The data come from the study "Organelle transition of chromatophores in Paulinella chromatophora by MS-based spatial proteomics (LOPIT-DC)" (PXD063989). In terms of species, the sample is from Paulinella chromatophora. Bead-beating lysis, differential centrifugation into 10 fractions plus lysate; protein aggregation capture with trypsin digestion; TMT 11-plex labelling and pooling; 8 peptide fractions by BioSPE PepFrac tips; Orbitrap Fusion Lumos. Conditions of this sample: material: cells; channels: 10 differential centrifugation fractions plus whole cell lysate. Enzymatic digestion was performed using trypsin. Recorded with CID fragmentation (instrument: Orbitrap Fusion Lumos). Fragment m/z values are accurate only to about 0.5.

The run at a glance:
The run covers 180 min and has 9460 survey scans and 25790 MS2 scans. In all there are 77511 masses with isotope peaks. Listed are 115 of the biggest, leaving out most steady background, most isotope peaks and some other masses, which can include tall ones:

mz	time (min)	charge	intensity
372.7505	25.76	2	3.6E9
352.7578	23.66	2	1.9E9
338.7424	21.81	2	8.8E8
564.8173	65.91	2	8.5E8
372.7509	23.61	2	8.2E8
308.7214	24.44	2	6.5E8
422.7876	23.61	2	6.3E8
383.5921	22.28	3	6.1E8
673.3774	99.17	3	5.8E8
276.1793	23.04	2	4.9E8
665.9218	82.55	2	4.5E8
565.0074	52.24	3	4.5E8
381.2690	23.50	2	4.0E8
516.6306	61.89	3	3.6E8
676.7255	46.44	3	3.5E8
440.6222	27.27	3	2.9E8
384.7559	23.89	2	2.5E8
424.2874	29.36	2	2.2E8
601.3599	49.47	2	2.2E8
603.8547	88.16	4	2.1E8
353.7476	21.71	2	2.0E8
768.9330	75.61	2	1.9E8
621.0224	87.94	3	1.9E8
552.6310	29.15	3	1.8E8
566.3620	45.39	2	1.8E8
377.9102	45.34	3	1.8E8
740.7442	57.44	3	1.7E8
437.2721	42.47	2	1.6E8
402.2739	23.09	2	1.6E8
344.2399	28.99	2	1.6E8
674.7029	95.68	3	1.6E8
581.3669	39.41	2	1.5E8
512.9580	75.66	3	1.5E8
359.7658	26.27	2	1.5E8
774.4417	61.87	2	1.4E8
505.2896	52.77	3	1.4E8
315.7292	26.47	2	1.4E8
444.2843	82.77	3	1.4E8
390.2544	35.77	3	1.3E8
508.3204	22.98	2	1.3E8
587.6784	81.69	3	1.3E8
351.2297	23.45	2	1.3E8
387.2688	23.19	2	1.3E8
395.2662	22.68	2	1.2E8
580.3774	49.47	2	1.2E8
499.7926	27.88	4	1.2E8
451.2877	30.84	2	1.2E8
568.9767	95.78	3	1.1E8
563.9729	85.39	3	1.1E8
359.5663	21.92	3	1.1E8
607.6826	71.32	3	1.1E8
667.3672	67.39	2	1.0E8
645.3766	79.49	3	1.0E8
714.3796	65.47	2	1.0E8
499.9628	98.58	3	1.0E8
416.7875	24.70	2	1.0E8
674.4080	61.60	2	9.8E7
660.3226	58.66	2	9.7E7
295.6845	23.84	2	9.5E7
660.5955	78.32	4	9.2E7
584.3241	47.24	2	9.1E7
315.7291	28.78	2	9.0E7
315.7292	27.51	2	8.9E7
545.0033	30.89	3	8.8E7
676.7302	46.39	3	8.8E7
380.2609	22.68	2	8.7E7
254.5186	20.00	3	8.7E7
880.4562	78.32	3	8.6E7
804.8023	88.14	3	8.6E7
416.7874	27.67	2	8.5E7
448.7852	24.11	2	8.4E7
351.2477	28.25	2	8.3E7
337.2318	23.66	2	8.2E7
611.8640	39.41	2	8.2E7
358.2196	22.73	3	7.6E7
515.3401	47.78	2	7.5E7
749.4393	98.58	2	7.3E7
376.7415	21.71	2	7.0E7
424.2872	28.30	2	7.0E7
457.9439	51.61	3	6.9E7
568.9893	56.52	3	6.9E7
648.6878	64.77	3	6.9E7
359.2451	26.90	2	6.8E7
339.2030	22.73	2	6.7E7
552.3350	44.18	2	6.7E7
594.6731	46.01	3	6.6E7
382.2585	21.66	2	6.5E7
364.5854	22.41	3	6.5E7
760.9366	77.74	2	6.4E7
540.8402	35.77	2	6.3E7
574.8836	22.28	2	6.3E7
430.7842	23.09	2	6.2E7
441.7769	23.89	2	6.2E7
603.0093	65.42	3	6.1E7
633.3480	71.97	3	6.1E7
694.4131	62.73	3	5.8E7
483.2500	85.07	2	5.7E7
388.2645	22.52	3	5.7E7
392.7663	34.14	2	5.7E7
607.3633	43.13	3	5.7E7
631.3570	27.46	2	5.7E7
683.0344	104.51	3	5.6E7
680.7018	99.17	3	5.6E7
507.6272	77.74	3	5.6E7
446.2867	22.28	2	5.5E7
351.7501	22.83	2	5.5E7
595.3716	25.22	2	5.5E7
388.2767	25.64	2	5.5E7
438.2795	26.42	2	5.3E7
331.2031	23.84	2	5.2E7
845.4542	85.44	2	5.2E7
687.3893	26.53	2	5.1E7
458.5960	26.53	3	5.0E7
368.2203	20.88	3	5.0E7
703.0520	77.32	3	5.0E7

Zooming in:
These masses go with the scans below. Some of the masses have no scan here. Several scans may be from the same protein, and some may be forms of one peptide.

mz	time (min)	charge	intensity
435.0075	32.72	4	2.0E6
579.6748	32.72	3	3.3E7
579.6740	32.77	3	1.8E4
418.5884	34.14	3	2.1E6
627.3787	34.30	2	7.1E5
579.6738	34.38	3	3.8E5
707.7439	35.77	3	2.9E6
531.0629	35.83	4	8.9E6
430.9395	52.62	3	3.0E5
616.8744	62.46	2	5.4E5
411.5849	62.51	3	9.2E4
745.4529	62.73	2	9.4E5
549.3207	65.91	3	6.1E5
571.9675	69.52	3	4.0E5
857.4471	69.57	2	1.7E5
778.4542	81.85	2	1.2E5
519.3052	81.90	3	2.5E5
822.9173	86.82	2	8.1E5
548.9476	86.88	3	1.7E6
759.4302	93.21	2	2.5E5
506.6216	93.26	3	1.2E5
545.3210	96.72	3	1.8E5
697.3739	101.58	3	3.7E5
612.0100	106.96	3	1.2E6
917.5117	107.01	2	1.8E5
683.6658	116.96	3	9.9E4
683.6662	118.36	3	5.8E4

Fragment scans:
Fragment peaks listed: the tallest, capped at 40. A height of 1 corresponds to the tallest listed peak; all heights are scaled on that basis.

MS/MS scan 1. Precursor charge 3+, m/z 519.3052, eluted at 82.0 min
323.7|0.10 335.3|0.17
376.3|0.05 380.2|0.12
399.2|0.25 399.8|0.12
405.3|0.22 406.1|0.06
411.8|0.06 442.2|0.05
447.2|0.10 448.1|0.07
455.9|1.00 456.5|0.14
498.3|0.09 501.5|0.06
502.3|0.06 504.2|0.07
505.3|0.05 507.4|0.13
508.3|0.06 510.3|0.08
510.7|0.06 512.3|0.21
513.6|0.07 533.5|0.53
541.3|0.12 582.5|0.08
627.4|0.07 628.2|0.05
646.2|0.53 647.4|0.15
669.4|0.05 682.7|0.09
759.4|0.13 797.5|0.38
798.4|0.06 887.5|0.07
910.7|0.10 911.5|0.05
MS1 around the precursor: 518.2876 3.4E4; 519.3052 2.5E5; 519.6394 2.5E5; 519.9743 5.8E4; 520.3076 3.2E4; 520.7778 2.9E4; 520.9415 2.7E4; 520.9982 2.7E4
Candidate: [TMT6plex]-PTIQQLIQTER, 99%
Source protein: Small ribosomal subunit protein uS12c (rps12, B1X4W9, Paulinella chromatophora)
Matched peaks: 323.7: y5++; 335.3: b4++; 380.2: y6++; 399.2: b5++; 405.3: y3; 455.9: b6++; 512.3: b7++; 533.5: y4; 541.3: b3; 646.2: y5; 647.4: y5 iso1; 669.4: b4; 682.7: b10-H2O++; 759.4: y6; 797.5: b5; 798.4: b5 iso1; 887.5: y7; 910.7: b6; 911.5: b6 iso1

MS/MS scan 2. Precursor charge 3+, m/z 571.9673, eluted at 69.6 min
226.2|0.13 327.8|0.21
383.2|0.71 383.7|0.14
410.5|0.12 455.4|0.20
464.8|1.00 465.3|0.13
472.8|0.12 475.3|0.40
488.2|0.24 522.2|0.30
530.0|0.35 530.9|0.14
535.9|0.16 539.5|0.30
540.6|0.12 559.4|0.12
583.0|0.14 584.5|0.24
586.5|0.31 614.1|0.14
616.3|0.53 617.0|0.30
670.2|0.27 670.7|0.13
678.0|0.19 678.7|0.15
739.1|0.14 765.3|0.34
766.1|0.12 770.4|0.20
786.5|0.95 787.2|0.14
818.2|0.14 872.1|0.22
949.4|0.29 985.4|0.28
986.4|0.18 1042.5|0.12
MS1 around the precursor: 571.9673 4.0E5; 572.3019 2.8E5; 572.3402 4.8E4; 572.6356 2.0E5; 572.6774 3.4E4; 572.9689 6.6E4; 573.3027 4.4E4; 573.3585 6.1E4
Candidate: [TMT6plex]-LM[Oxidation]M[Oxidation]QYGIQEIAR, 99%
Source protein: Acetolactate synthase small subunit (ilvN, B1X3H1, Paulinella chromatophora)
Matched peaks: 383.2: b4++; 464.8: b5++; 475.3: y8++; 488.2: y4; 539.5: y9++; 616.3: y5; 765.3: b4; 766.1: b4 iso1; 770.4: b11++; 786.5: y7; 949.4: y8; 985.4: b6; 986.4: b6 iso1

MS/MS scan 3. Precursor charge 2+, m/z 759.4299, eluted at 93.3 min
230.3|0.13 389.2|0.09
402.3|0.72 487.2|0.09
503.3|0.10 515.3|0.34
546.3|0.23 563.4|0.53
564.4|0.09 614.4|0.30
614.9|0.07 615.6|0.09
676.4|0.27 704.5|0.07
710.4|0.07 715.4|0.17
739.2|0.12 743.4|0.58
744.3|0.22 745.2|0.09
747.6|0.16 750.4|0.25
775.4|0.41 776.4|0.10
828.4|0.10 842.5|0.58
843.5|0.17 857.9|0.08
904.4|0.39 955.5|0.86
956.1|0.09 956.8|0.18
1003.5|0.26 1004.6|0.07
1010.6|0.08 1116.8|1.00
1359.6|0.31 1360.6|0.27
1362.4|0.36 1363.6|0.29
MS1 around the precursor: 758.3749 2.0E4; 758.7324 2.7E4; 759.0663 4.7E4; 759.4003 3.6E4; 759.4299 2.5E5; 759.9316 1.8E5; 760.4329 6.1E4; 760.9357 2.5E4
Candidate: [TMT6plex]-GDLVEVLPGYAR, 99%
Source protein: 50S ribosomal protein L9, chloroplastic (rpl9, B1X4E4, Paulinella chromatophora)
Matched peaks: 402.3: b2; 487.2: a3; 515.3: b3; 546.3: y5-NH3; 563.4: y5; 564.4: y5 iso1; 614.4: b4; 676.4: y6; 715.4: a5; 743.4: b5; 744.3: b5 iso1; 750.4: precursor-H2O++; 775.4: y7; 776.4: y7 iso1; 842.5: b6; 843.5: b6 iso1; 904.4: y8; 955.5: b7; 1003.5: y9; 1004.6: y9 iso1; 1116.8: y10

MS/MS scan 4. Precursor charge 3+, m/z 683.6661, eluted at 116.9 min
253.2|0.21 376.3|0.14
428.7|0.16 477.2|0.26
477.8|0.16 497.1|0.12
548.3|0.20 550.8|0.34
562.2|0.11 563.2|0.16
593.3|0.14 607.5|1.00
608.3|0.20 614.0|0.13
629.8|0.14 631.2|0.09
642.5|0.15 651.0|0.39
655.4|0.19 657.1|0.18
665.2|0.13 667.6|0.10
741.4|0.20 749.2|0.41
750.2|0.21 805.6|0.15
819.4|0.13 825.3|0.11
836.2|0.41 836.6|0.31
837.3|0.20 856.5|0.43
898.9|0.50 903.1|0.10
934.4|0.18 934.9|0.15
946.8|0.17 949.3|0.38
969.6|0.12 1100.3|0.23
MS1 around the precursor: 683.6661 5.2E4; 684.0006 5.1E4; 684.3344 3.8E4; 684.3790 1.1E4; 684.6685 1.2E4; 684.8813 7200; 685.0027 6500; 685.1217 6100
Candidate: [TMT6plex]-VNAINDPFISADYM[Oxidation]AY, 90%
Source protein: Triosephosphate isomerase (L7QHE0, Paulinella chromatophora)
Matched peaks: 253.2: y2; 550.8: b8++; 563.2: y4; 607.5: b9++; 651.0: b10++; 741.4: b5; 749.2: y6; 750.2: y6 iso1; 825.3: b13++; 836.2: y7; 856.5: b6; 898.9: b14++; 934.4: b15++; 949.3: y8

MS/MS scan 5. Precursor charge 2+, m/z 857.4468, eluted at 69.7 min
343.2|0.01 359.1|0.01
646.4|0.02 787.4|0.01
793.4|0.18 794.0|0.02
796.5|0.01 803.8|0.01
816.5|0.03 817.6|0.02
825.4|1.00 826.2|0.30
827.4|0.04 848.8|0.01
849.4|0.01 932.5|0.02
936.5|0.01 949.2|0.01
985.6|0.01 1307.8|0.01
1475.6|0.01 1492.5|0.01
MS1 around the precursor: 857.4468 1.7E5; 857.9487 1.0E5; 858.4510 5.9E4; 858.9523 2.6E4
Candidate: [TMT6plex]-LM[Oxidation]M[Oxidation]QYGIQEIAR, 90%
Source protein: Acetolactate synthase small subunit (ilvN, B1X3H1, Paulinella chromatophora)
Matched peaks: 343.2: b1

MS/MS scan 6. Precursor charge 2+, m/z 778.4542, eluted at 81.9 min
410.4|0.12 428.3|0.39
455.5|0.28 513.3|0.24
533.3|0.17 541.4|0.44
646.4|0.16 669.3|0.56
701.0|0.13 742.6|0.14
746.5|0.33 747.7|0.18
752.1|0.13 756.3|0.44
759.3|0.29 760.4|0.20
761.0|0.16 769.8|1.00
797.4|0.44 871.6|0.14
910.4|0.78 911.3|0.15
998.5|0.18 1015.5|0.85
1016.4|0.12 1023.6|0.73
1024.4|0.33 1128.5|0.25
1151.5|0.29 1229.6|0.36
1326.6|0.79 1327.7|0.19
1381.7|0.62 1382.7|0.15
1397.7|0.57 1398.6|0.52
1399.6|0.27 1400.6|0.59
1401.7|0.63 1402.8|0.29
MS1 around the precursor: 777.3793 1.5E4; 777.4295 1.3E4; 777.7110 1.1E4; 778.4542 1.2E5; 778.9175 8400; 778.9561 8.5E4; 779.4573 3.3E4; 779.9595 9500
The same neutral mass as scan 1, at another charge and at about the same time. The peaks in common include that scan's b3, b4, b5, b6, y4, y5 and y6.
Candidate: [TMT6plex]-PTIQQLIQTER, 99%
Source protein: Small ribosomal subunit protein uS12c (rps12, B1X4W9, Paulinella chromatophora)
Matched peaks: 428.3: b2; 513.3: a3; 533.3: y4; 541.4: b3; 646.4: y5; 669.3: b4; 759.3: y6; 769.8: precursor-H2O++; 797.4: b5; 910.4: b6; 911.3: b6 iso1; 998.5: y8-NH3; 1015.5: y8; 1016.4: y8 iso1; 1023.6: b7; 1024.4: b7 iso1; 1128.5: y9; 1151.5: b8; 1229.6: y10; 1381.7: b10; 1382.7: b10 iso1

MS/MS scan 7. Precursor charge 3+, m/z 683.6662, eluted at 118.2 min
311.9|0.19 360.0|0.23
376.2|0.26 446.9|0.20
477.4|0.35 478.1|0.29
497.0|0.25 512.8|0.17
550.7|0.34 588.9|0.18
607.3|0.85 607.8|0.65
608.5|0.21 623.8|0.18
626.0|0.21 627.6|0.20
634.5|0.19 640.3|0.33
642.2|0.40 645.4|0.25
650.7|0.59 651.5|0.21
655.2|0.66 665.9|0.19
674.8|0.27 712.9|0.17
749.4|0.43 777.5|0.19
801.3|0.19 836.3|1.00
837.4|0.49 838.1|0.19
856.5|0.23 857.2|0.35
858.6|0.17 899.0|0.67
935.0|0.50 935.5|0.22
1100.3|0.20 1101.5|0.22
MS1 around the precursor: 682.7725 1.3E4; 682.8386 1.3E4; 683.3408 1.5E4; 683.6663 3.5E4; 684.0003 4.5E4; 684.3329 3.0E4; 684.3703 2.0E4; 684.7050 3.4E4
Same precursor as scan 4. Recurring here: scan 4's b6, b8++, b9++, b10++, b14++, y6 and y7.
Candidate: [TMT6plex]-VNAINDPFISADYM[Oxidation]AY, 90%
Source protein: Triosephosphate isomerase (L7QHE0, Paulinella chromatophora)
Matched peaks: 477.4: b7++; 550.7: b8++; 607.3: b9++; 627.6: b4; 650.7: b10++; 749.4: y6; 836.3: y7; 837.4: y7 iso1; 856.5: b6; 899.0: b14++; 935.0: b15++; 935.5: b7-H2O

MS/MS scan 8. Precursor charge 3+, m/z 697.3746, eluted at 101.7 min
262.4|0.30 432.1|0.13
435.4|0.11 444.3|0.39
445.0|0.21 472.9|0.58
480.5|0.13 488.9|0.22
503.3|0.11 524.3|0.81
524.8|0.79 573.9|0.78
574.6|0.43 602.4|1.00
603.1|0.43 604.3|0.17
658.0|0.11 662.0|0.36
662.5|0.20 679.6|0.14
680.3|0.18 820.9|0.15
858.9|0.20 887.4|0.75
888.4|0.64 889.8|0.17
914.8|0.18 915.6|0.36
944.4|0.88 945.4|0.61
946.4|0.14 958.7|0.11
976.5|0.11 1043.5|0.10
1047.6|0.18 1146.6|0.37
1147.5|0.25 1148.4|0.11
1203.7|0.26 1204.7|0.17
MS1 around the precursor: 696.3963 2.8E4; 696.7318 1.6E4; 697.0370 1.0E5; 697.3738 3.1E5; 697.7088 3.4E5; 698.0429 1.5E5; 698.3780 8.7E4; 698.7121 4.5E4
Candidate: [TMT6plex]-GFNIDSLAVGPGETAGISR, 99%
Source protein: Acetolactate synthase small subunit (ilvN, B1X3H1, Paulinella chromatophora)
Matched peaks: 432.1: y4 or b6++; 435.4: y9-H2O++; 444.3: y9++; 472.9: y10++; 488.9: b7++; 503.3: y5; 573.9: b9++; 602.4: b10++; 604.3: y6; 658.0: y14++; 679.6: b12++; 858.9: b16++; 887.4: y9; 944.4: y10; 945.4: y10 iso1; 958.7: b18++; 976.5: b7; 1043.5: y11; 1047.6: b8; 1146.6: b9; 1147.5: b9 iso1; 1203.7: b10; 1204.7: b10 iso1

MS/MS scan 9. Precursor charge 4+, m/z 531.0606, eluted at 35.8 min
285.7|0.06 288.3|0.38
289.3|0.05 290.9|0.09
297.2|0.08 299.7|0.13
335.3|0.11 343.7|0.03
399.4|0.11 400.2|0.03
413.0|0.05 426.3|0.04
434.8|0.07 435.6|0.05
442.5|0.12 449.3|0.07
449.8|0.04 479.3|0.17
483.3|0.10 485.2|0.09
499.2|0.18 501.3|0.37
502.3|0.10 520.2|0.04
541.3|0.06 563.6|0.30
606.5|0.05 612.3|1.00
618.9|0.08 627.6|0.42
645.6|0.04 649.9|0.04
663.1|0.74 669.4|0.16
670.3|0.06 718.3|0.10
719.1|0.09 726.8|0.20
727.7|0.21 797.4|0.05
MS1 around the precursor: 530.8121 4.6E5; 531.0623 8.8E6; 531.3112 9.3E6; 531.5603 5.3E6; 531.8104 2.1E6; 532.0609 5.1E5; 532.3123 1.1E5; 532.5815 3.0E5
Candidate: [TMT6plex]-VATPAQAQEVHK[TMT6plex]DLR, 99%
Source protein: Triosephosphate isomerase (L7QHE0, Paulinella chromatophora)
Matched peaks: 288.3: y2; 399.4: b6++; 434.8: b7++; 442.5: y9+++; 449.3: y5++; 483.3: b3-H2O; 485.2: y10+++; 499.2: b8++ or y6++; 501.3: b3; 502.3: b3 iso1; 563.6: y7++ or b9++; 612.3: b13+++; 627.6: y8++; 663.1: y9++; 669.4: b5; 670.3: b5 iso1; 726.8: y10++; 797.4: b6

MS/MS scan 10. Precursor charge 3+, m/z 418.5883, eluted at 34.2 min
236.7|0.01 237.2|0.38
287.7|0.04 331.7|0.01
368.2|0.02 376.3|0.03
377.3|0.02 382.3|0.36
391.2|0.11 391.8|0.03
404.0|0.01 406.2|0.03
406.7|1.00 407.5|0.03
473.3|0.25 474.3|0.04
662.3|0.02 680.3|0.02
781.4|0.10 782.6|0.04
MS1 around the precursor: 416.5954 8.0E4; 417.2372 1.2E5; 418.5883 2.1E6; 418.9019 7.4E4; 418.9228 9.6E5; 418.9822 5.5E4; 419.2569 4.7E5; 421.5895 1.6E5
Candidate: [TMT6plex]-VYTSTPK[TMT6plex], 95%
Source protein: Small ribosomal subunit protein uS12c (rps12, B1X4W9, Paulinella chromatophora)
Matched peaks: 237.2: y2++; 287.7: y3++; 376.3: y1; 391.2: b5++; 473.3: y2; 680.3: b4; 781.4: b5

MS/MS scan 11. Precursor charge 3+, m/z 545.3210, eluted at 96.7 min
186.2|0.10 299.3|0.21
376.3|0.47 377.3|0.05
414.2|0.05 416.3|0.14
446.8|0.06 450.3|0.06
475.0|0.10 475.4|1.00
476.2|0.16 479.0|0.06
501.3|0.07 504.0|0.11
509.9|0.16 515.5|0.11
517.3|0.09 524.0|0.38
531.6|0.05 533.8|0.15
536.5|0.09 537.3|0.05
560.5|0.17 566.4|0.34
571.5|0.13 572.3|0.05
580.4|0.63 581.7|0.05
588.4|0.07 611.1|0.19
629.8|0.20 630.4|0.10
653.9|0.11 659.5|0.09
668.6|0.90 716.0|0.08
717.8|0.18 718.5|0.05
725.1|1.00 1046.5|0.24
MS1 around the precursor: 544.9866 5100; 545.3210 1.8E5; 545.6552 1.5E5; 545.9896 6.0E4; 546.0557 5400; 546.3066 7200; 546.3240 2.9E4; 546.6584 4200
Candidate: NALDTIDRFIVK[TMT6plex], 99%
Source protein: 50S ribosomal protein L9, chloroplastic (rpl9, B1X4E4, Paulinella chromatophora)
Matched peaks: 186.2: b2; 299.3: b3; 376.3: y1; 377.3: y1 iso1; 414.2: b4; 450.3: b8++; 475.4: y2; 476.2: y2 iso1; 504.0: y6++; 515.5: b5 or b9-NH3++; 524.0: b9++; 560.5: y7++; 571.5: b10-H2O++ or y3-NH3; 580.4: b10++; 588.4: y3; 611.1: y8++; 629.8: b11++; 659.5: y9-H2O++; 668.6: y9++; 716.0: y10-H2O++; 718.5: y4-NH3; 725.1: y10++; 1046.5: b9

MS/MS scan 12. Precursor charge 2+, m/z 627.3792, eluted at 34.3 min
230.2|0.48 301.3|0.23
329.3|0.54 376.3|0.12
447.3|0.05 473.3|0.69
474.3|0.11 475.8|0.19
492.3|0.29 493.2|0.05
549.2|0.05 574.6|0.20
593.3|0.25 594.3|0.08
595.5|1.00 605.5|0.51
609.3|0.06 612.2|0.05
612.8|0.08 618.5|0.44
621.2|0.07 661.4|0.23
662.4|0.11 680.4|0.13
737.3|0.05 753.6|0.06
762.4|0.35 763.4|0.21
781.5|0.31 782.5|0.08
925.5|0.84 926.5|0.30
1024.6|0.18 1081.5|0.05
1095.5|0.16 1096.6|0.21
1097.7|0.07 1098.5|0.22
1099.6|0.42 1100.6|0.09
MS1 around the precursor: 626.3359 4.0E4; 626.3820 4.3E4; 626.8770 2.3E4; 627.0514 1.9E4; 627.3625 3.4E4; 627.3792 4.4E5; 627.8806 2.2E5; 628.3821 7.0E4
Same neutral mass as scan 10, at another charge and at about the same time. Recurring here: that scan's b4, b5, y1 and y2.
Candidate: [TMT6plex]-VYTSTPK[TMT6plex], 99%
Source protein: Small ribosomal subunit protein uS12c (rps12, B1X4W9, Paulinella chromatophora)
Matched peaks: 301.3: a1; 329.3: b1; 376.3: y1; 473.3: y2; 492.3: b2; 493.2: b2 iso1; 574.6: y3; 593.3: b3; 594.3: b3 iso1; 618.5: precursor-H2O++; 661.4: y4; 680.4: b4; 762.4: y5; 781.5: b5; 782.5: b5 iso1; 925.5: y6; 926.5: y6 iso1

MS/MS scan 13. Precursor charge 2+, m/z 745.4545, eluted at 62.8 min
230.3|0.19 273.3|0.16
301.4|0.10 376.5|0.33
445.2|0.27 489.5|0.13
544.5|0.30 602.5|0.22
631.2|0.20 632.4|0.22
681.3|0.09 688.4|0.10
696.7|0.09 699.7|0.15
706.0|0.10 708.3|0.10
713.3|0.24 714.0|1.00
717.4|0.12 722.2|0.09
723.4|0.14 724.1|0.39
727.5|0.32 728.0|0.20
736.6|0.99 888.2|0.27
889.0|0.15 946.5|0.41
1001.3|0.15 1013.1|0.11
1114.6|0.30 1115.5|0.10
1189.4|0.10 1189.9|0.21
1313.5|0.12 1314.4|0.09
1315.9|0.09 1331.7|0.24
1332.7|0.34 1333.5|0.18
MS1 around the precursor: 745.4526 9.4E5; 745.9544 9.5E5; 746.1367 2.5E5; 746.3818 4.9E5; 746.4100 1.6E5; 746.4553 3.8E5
Candidate: [TMT6plex]-ASGVNTELLK[TMT6plex], 98%
Source protein: Acetolactate synthase small subunit (ilvN, B1X3H1, Paulinella chromatophora)
Matched peaks: 273.3: a1; 301.4: b1; 376.5: y1; 445.2: b3; 489.5: y2; 544.5: b4; 602.5: y3; 736.6: precursor-H2O++; 888.2: b7; 946.5: y6; 1001.3: b8; 1114.6: b9; 1115.5: b9 iso1; 1189.9: y9

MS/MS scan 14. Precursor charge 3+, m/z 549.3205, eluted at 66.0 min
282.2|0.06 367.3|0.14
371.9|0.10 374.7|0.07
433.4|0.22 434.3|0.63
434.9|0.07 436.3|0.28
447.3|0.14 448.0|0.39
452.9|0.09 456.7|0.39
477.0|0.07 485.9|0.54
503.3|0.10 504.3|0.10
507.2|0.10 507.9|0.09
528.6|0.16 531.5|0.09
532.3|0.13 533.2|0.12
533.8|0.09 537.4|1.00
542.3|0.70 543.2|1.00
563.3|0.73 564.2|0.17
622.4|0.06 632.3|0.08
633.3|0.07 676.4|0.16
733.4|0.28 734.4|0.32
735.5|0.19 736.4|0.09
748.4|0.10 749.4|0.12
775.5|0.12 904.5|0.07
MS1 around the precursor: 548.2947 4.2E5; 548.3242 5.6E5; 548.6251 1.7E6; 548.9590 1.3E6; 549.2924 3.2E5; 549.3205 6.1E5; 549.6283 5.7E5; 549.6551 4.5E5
Against scan 3, this peptide measures about 128.09 Da heavier. The peaks in common include that scan's y5, y6, y7 and y8.
Candidate: K[TMT6plex]GDLVEVLPGYAR, 75%
Source protein: 50S ribosomal protein L9, chloroplastic (rpl9, B1X4E4, Paulinella chromatophora), if the peptide is right
Matched peaks: 282.2: y5++; 371.9: b5++; 436.3: b6++; 452.9: y8++; 477.0: b7-H2O++; 485.9: b7++; 542.3: b8++; 563.3: y5; 564.2: y5 iso1; 676.4: y6; 775.5: y7; 904.5: y8

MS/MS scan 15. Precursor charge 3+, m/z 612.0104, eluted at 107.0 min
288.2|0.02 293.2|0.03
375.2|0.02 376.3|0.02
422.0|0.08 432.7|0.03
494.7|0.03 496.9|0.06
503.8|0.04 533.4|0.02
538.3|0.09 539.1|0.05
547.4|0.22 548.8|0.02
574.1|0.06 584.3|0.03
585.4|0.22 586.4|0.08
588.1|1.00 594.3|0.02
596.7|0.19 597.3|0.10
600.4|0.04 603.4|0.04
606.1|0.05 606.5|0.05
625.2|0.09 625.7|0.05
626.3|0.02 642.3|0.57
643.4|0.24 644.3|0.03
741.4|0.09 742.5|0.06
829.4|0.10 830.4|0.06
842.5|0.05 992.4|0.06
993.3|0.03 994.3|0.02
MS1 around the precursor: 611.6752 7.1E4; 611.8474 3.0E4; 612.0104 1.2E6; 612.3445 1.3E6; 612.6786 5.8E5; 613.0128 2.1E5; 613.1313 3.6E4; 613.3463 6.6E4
Candidate: [TMT6plex]-ELDEIYTVGPISIR, 99%
Source protein: GTP cyclohydrolase 1 (folE, B1X5T8, Paulinella chromatophora)
Matched peaks: 288.2: y2; 293.2: y5++; 375.2: y3; 538.3: b7-H2O++; 547.4: b7++; 585.4: y5; 586.4: y5 iso1; 588.1: b8-H2O++; 596.7: b8++; 625.2: b9++; 642.3: y6; 643.4: y6 iso1; 741.4: y7; 829.4: b5; 842.5: y8; 992.4: b6; 993.3: b6 iso1

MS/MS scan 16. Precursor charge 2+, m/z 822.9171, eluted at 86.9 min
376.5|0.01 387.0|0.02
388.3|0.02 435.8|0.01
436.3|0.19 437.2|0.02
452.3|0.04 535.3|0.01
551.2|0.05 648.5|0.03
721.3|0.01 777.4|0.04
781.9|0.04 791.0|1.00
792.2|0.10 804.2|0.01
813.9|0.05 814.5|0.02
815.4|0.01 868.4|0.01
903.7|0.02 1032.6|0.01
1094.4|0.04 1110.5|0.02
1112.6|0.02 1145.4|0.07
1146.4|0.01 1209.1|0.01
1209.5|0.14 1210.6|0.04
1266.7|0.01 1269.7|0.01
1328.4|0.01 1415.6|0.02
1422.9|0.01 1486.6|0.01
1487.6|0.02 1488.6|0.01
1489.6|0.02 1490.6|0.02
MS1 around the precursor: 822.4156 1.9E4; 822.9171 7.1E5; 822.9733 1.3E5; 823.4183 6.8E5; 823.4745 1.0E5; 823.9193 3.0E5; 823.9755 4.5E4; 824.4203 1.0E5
Candidate: [TMT6plex]-SAFIEM[Oxidation]GIN[Deamidated]GFGR, 99%
Source protein: Triosephosphate isomerase (L7QHE0, Paulinella chromatophora)
Matched peaks: 436.3: y4; 437.2: y4 iso1; 551.2: y5; 648.5: b4; 777.4: b5; 813.9: precursor-H2O++; 1094.4: b8; 1209.5: b9; 1210.6: b9 iso1

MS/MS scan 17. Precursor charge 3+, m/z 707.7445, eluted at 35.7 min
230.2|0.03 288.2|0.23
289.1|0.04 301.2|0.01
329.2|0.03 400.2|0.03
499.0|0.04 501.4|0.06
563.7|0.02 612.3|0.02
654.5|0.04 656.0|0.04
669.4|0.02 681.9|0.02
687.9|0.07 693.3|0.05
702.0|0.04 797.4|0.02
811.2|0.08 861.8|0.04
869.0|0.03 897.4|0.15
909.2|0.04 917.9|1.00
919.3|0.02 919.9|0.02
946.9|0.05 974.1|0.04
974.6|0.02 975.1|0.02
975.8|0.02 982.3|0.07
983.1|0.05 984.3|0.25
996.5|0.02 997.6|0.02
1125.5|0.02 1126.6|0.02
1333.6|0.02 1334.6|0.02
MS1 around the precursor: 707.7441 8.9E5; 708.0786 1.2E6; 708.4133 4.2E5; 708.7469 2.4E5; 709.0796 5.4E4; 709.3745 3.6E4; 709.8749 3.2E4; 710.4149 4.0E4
Same neutral mass as scan 9, at another charge and at about the same time. Shared peaks include that scan's b3, b5, b6 and y2.
Candidate: [TMT6plex]-VATPAQAQEVHK[TMT6plex]DLR, 99%
Source protein: Triosephosphate isomerase (L7QHE0, Paulinella chromatophora)
Matched peaks: 288.2: y2; 329.2: b1; 400.2: b2; 501.4: b3; 669.4: b5; 702.0: precursor-H2O+++; 797.4: b6; 811.2: y12++; 861.8: y13++; 897.4: y5; 917.9: b13++; 974.1: b14++

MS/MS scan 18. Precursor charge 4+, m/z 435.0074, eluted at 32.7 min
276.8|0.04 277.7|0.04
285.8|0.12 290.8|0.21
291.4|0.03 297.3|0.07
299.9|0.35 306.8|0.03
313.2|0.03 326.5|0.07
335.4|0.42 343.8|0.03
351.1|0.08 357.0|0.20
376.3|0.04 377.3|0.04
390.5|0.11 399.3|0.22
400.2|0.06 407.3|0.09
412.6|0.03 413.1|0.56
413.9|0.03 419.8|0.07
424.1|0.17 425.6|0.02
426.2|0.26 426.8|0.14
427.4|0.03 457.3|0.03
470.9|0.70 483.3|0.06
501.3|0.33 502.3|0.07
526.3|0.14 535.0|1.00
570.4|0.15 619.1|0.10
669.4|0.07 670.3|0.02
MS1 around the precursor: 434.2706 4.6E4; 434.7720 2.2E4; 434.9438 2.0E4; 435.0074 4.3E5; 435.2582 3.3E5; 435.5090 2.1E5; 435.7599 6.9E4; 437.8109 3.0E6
Against scan 9, this peptide measures about 384.21 Da lighter. Recurring here: that scan's b3 and b6++. Moved by the same mass, divided by the ion's charge: that scan's y9++ to 470.9 (y6++ here), y10++ to 535.0 (y7++ here), y10+++ to 357.0 (y7+++ here).
Candidate: [TMT6plex]-VATPAQAQEVHK[TMT6plex], 99%
Source protein: Triosephosphate isomerase (L7QHE0, Paulinella chromatophora)
Matched peaks: 299.9: b4++; 335.4: b5++; 357.0: y7+++; 376.3: y1; 390.5: b6-H2O++; 399.3: b6++; 413.1: y9+++; 470.9: y6++; 483.3: b3-H2O; 501.3: b3; 502.3: b3 iso1; 535.0: y7++; 570.4: y8++ or a4; 619.1: y9++

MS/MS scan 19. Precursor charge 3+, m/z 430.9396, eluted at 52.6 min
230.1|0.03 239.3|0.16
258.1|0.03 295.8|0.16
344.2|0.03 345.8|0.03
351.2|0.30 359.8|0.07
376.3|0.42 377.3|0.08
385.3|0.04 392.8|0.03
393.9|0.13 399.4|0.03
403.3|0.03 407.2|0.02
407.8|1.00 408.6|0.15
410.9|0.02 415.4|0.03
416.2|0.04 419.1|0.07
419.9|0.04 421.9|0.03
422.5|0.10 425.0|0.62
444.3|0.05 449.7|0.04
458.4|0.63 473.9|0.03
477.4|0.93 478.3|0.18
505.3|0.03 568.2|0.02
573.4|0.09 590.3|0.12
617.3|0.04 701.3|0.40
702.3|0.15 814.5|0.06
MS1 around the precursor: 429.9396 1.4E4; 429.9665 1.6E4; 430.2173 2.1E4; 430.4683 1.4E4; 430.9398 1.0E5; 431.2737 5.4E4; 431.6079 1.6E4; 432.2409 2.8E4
Candidate: [TMT6plex]-TLEQITK[TMT6plex], 80%
Source protein: Acetolactate synthase small subunit (ilvN, B1X3H1, Paulinella chromatophora), if the peptide is right
Matched peaks: 239.3: y2++; 295.8: y3++; 359.8: y4++; 376.3: y1; 377.3: y1 iso1; 407.8: b5++; 425.0: precursor-H2O+++; 444.3: b2; 458.4: b6++; 477.4: y2; 478.3: y2 iso1; 573.4: b3; 590.3: y3; 701.3: b4; 702.3: b4 iso1; 814.5: b5

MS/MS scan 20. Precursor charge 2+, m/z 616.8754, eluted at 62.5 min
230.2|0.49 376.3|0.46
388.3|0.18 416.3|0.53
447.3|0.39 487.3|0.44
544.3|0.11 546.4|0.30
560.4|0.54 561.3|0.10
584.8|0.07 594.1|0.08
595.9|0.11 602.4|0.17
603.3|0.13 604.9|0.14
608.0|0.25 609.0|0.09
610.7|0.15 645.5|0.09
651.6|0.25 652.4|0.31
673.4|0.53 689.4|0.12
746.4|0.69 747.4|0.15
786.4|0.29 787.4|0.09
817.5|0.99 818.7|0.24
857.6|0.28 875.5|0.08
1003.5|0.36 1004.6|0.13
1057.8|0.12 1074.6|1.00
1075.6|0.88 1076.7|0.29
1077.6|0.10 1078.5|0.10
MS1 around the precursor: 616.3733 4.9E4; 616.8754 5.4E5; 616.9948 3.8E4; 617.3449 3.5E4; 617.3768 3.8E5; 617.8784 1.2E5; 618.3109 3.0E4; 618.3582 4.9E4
Candidate: [TMT6plex]-WAGELAK[TMT6plex], 99%
Source protein: Putative RNA-binding protein (RRM domain) (PCC_0312, B1X484, Paulinella chromatophora)
Matched peaks: 376.3: y1; 388.3: a1; 416.3: b1; 447.3: y2; 487.3: b2; 544.3: b3; 560.4: y3; 561.3: y3 iso1; 608.0: precursor-H2O++; 673.4: b4; 689.4: y4; 746.4: y5; 747.4: y5 iso1; 786.4: b5; 787.4: b5 iso1; 817.5: y6; 818.7: y6 iso1; 857.6: b6

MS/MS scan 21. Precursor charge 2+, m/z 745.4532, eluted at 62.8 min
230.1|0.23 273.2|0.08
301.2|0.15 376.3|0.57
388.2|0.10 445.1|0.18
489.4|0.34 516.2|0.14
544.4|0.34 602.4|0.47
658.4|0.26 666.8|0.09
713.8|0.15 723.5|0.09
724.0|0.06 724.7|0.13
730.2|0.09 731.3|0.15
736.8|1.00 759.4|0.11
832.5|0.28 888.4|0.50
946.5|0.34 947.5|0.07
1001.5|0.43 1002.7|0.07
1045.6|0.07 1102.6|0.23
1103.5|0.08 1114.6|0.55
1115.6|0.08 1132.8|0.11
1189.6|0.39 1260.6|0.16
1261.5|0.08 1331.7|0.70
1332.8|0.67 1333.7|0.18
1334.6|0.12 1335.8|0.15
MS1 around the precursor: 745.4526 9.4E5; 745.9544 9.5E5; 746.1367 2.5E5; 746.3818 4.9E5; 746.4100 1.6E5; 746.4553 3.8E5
Same precursor as scan 13 and at about the same time. Shared peaks include scan 13's b7, b8, b9, y1, y2, y3, y6 and y9.
Candidate: [TMT6plex]-ASGVNTELLK[TMT6plex], 99%
Source protein: Acetolactate synthase small subunit (ilvN, B1X3H1, Paulinella chromatophora)
Matched peaks: 273.2: a1; 301.2: b1; 376.3: y1; 388.2: b2; 445.1: b3; 489.4: y2; 516.2: a4; 544.4: b4; 602.4: y3; 658.4: b5; 731.3: y4; 736.8: precursor-H2O++; 759.4: b6; 832.5: y5; 888.4: b7; 946.5: y6; 947.5: y6 iso1; 1001.5: b8; 1045.6: y7; 1102.6: y8; 1103.5: y8 iso1; 1114.6: b9; 1115.6: b9 iso1; 1189.6: y9

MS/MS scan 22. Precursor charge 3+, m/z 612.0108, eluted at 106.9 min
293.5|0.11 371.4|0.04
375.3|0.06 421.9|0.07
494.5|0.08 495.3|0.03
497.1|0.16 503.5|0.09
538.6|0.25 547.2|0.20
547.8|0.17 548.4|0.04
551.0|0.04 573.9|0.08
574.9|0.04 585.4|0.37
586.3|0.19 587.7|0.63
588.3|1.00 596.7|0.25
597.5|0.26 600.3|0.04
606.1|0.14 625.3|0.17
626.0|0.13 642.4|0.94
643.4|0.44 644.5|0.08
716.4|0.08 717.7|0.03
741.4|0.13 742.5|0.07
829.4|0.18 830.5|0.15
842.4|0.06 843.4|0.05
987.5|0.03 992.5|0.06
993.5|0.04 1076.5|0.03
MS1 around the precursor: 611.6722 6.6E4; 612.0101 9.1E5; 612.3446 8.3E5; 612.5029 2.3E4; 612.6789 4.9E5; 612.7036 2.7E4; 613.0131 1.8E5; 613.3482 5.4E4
The same precursor as scan 15 and at about the same time. Shared peaks include scan 15's b7++, b8++, y3, y5, y5++, y6, y7 and y8.
Candidate: [TMT6plex]-ELDEIYTVGPISIR, 99%
Source protein: GTP cyclohydrolase 1 (folE, B1X5T8, Paulinella chromatophora)
Matched peaks: 293.5: y5++; 371.4: y7++; 375.3: y3; 421.9: y8++; 503.5: y9++; 547.2: b7++; 585.4: y5; 586.3: y5 iso1; 587.7: b8-H2O++; 596.7: b8++; 606.1: precursor-H2O+++; 625.3: b9++ or y6-NH3; 642.4: y6; 643.4: y6 iso1; 716.4: b4; 741.4: y7; 742.5: y7 iso1; 829.4: b5; 842.4: y8; 987.5: y9-H2O; 992.5: b6; 993.5: b6 iso1

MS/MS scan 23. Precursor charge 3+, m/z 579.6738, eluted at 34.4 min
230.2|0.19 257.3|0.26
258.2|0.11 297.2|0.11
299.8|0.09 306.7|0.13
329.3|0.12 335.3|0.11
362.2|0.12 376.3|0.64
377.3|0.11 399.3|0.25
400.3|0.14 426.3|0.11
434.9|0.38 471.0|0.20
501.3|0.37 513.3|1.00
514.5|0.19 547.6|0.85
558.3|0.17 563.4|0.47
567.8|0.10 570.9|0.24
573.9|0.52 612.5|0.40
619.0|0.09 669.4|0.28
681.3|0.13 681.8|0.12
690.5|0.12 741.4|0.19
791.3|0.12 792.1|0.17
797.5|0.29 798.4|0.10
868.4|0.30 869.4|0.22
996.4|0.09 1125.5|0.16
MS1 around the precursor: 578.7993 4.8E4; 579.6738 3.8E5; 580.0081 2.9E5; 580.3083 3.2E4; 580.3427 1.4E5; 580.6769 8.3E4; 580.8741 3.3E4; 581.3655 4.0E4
Same neutral mass as scan 18, at another charge, but 2 min later. Shared peaks include that scan's b3, b6++, y1, y6++ and y9++.
Candidate: [TMT6plex]-VATPAQAQEVHK[TMT6plex], 99%
Source protein: Triosephosphate isomerase (L7QHE0, Paulinella chromatophora)
Matched peaks: 257.3: y2++; 306.7: y3++; 329.3: b1; 376.3: y1; 377.3: y1 iso1; 399.3: b6++; 434.9: b7++; 471.0: y6++; 501.3: b3; 513.3: y2; 514.5: y2 iso1; 563.4: b9++; 573.9: precursor-H2O+++; 612.5: y3; 619.0: y9++; 669.4: b5 or y10++; 681.3: b11++; 741.4: y4; 797.5: b6; 798.4: b6 iso1; 868.4: b7; 996.4: b8; 1125.5: b9

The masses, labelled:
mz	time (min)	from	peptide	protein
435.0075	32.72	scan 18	[TMT6plex]-VATPAQAQEVHK[TMT6plex]	Triosephosphate isomerase (L7QHE0)
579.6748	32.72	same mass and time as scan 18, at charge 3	[TMT6plex]-VATPAQAQEVHK[TMT6plex]	Triosephosphate isomerase (L7QHE0)
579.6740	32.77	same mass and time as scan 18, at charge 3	[TMT6plex]-VATPAQAQEVHK[TMT6plex]	Triosephosphate isomerase (L7QHE0)
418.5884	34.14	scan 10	[TMT6plex]-VYTSTPK[TMT6plex]	rps12
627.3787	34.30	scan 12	[TMT6plex]-VYTSTPK[TMT6plex]	rps12
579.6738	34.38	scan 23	[TMT6plex]-VATPAQAQEVHK[TMT6plex]	Triosephosphate isomerase (L7QHE0)
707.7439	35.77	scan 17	[TMT6plex]-VATPAQAQEVHK[TMT6plex]DLR	Triosephosphate isomerase (L7QHE0)
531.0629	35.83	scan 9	[TMT6plex]-VATPAQAQEVHK[TMT6plex]DLR	Triosephosphate isomerase (L7QHE0)
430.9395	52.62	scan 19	[TMT6plex]-TLEQITK[TMT6plex] (uncertain)	ilvN, if the peptide is right
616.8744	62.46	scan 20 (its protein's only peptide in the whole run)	[TMT6plex]-WAGELAK[TMT6plex]	Putative RNA-binding protein (RRM domain) (B1X484) (rests on one peptide)
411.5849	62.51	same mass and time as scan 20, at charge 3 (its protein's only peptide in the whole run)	[TMT6plex]-WAGELAK[TMT6plex]	Putative RNA-binding protein (RRM domain) (B1X484) (rests on one peptide)
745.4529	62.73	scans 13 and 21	[TMT6plex]-ASGVNTELLK[TMT6plex]	ilvN
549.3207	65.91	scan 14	K[TMT6plex]GDLVEVLPGYAR (uncertain)	rpl9, if the peptide is right
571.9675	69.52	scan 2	[TMT6plex]-LM[Oxidation]M[Oxidation]QYGIQEIAR	ilvN
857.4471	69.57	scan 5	[TMT6plex]-LM[Oxidation]M[Oxidation]QYGIQEIAR	ilvN
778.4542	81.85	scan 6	[TMT6plex]-PTIQQLIQTER	rps12
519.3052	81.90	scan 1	[TMT6plex]-PTIQQLIQTER	rps12
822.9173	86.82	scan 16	[TMT6plex]-SAFIEM[Oxidation]GIN[Deamidated]GFGR	Triosephosphate isomerase (L7QHE0)
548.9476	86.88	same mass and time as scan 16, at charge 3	[TMT6plex]-SAFIEM[Oxidation]GIN[Deamidated]GFGR	Triosephosphate isomerase (L7QHE0)
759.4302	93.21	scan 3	[TMT6plex]-GDLVEVLPGYAR	rpl9
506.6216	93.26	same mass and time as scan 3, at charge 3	[TMT6plex]-GDLVEVLPGYAR	rpl9
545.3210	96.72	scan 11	NALDTIDRFIVK[TMT6plex]	rpl9
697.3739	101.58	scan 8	[TMT6plex]-GFNIDSLAVGPGETAGISR	ilvN
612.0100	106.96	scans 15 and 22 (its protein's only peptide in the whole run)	[TMT6plex]-ELDEIYTVGPISIR	folE (rests on one peptide)
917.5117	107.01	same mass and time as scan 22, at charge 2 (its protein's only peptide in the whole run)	[TMT6plex]-ELDEIYTVGPISIR	folE (rests on one peptide)
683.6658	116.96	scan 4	[TMT6plex]-VNAINDPFISADYM[Oxidation]AY	Triosephosphate isomerase (L7QHE0)
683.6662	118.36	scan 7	[TMT6plex]-VNAINDPFISADYM[Oxidation]AY	Triosephosphate isomerase (L7QHE0)

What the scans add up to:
- Scans 1, 6, 10 and 12: 2 peptides of Small ribosomal subunit protein uS12c (rps12, B1X4W9, Paulinella chromatophora). These scans cover residues 2-12 and 37-43 of its 124 residues.
- Scans 2, 5, 8, 13 and 21: 3 peptides of Acetolactate synthase small subunit (ilvN, B1X3H1, Paulinella chromatophora). These scans cover residues 27-45, 137-148 and 157-166 of its 176 residues. Scan 19 may belong here too.
- Scans 3 and 11: 2 peptides of 50S ribosomal protein L9, chloroplastic (rpl9, B1X4E4, Paulinella chromatophora). These scans cover residues 20-31 and 74-85 of its 152 residues. Scan 14 may belong here too.
- Scans 4, 7, 9, 16, 17, 18 and 23: 4 peptides of Triosephosphate isomerase (L7QHE0, Paulinella chromatophora). These scans cover residues 204-218, 282-294 and 311-326 of its 368 residues.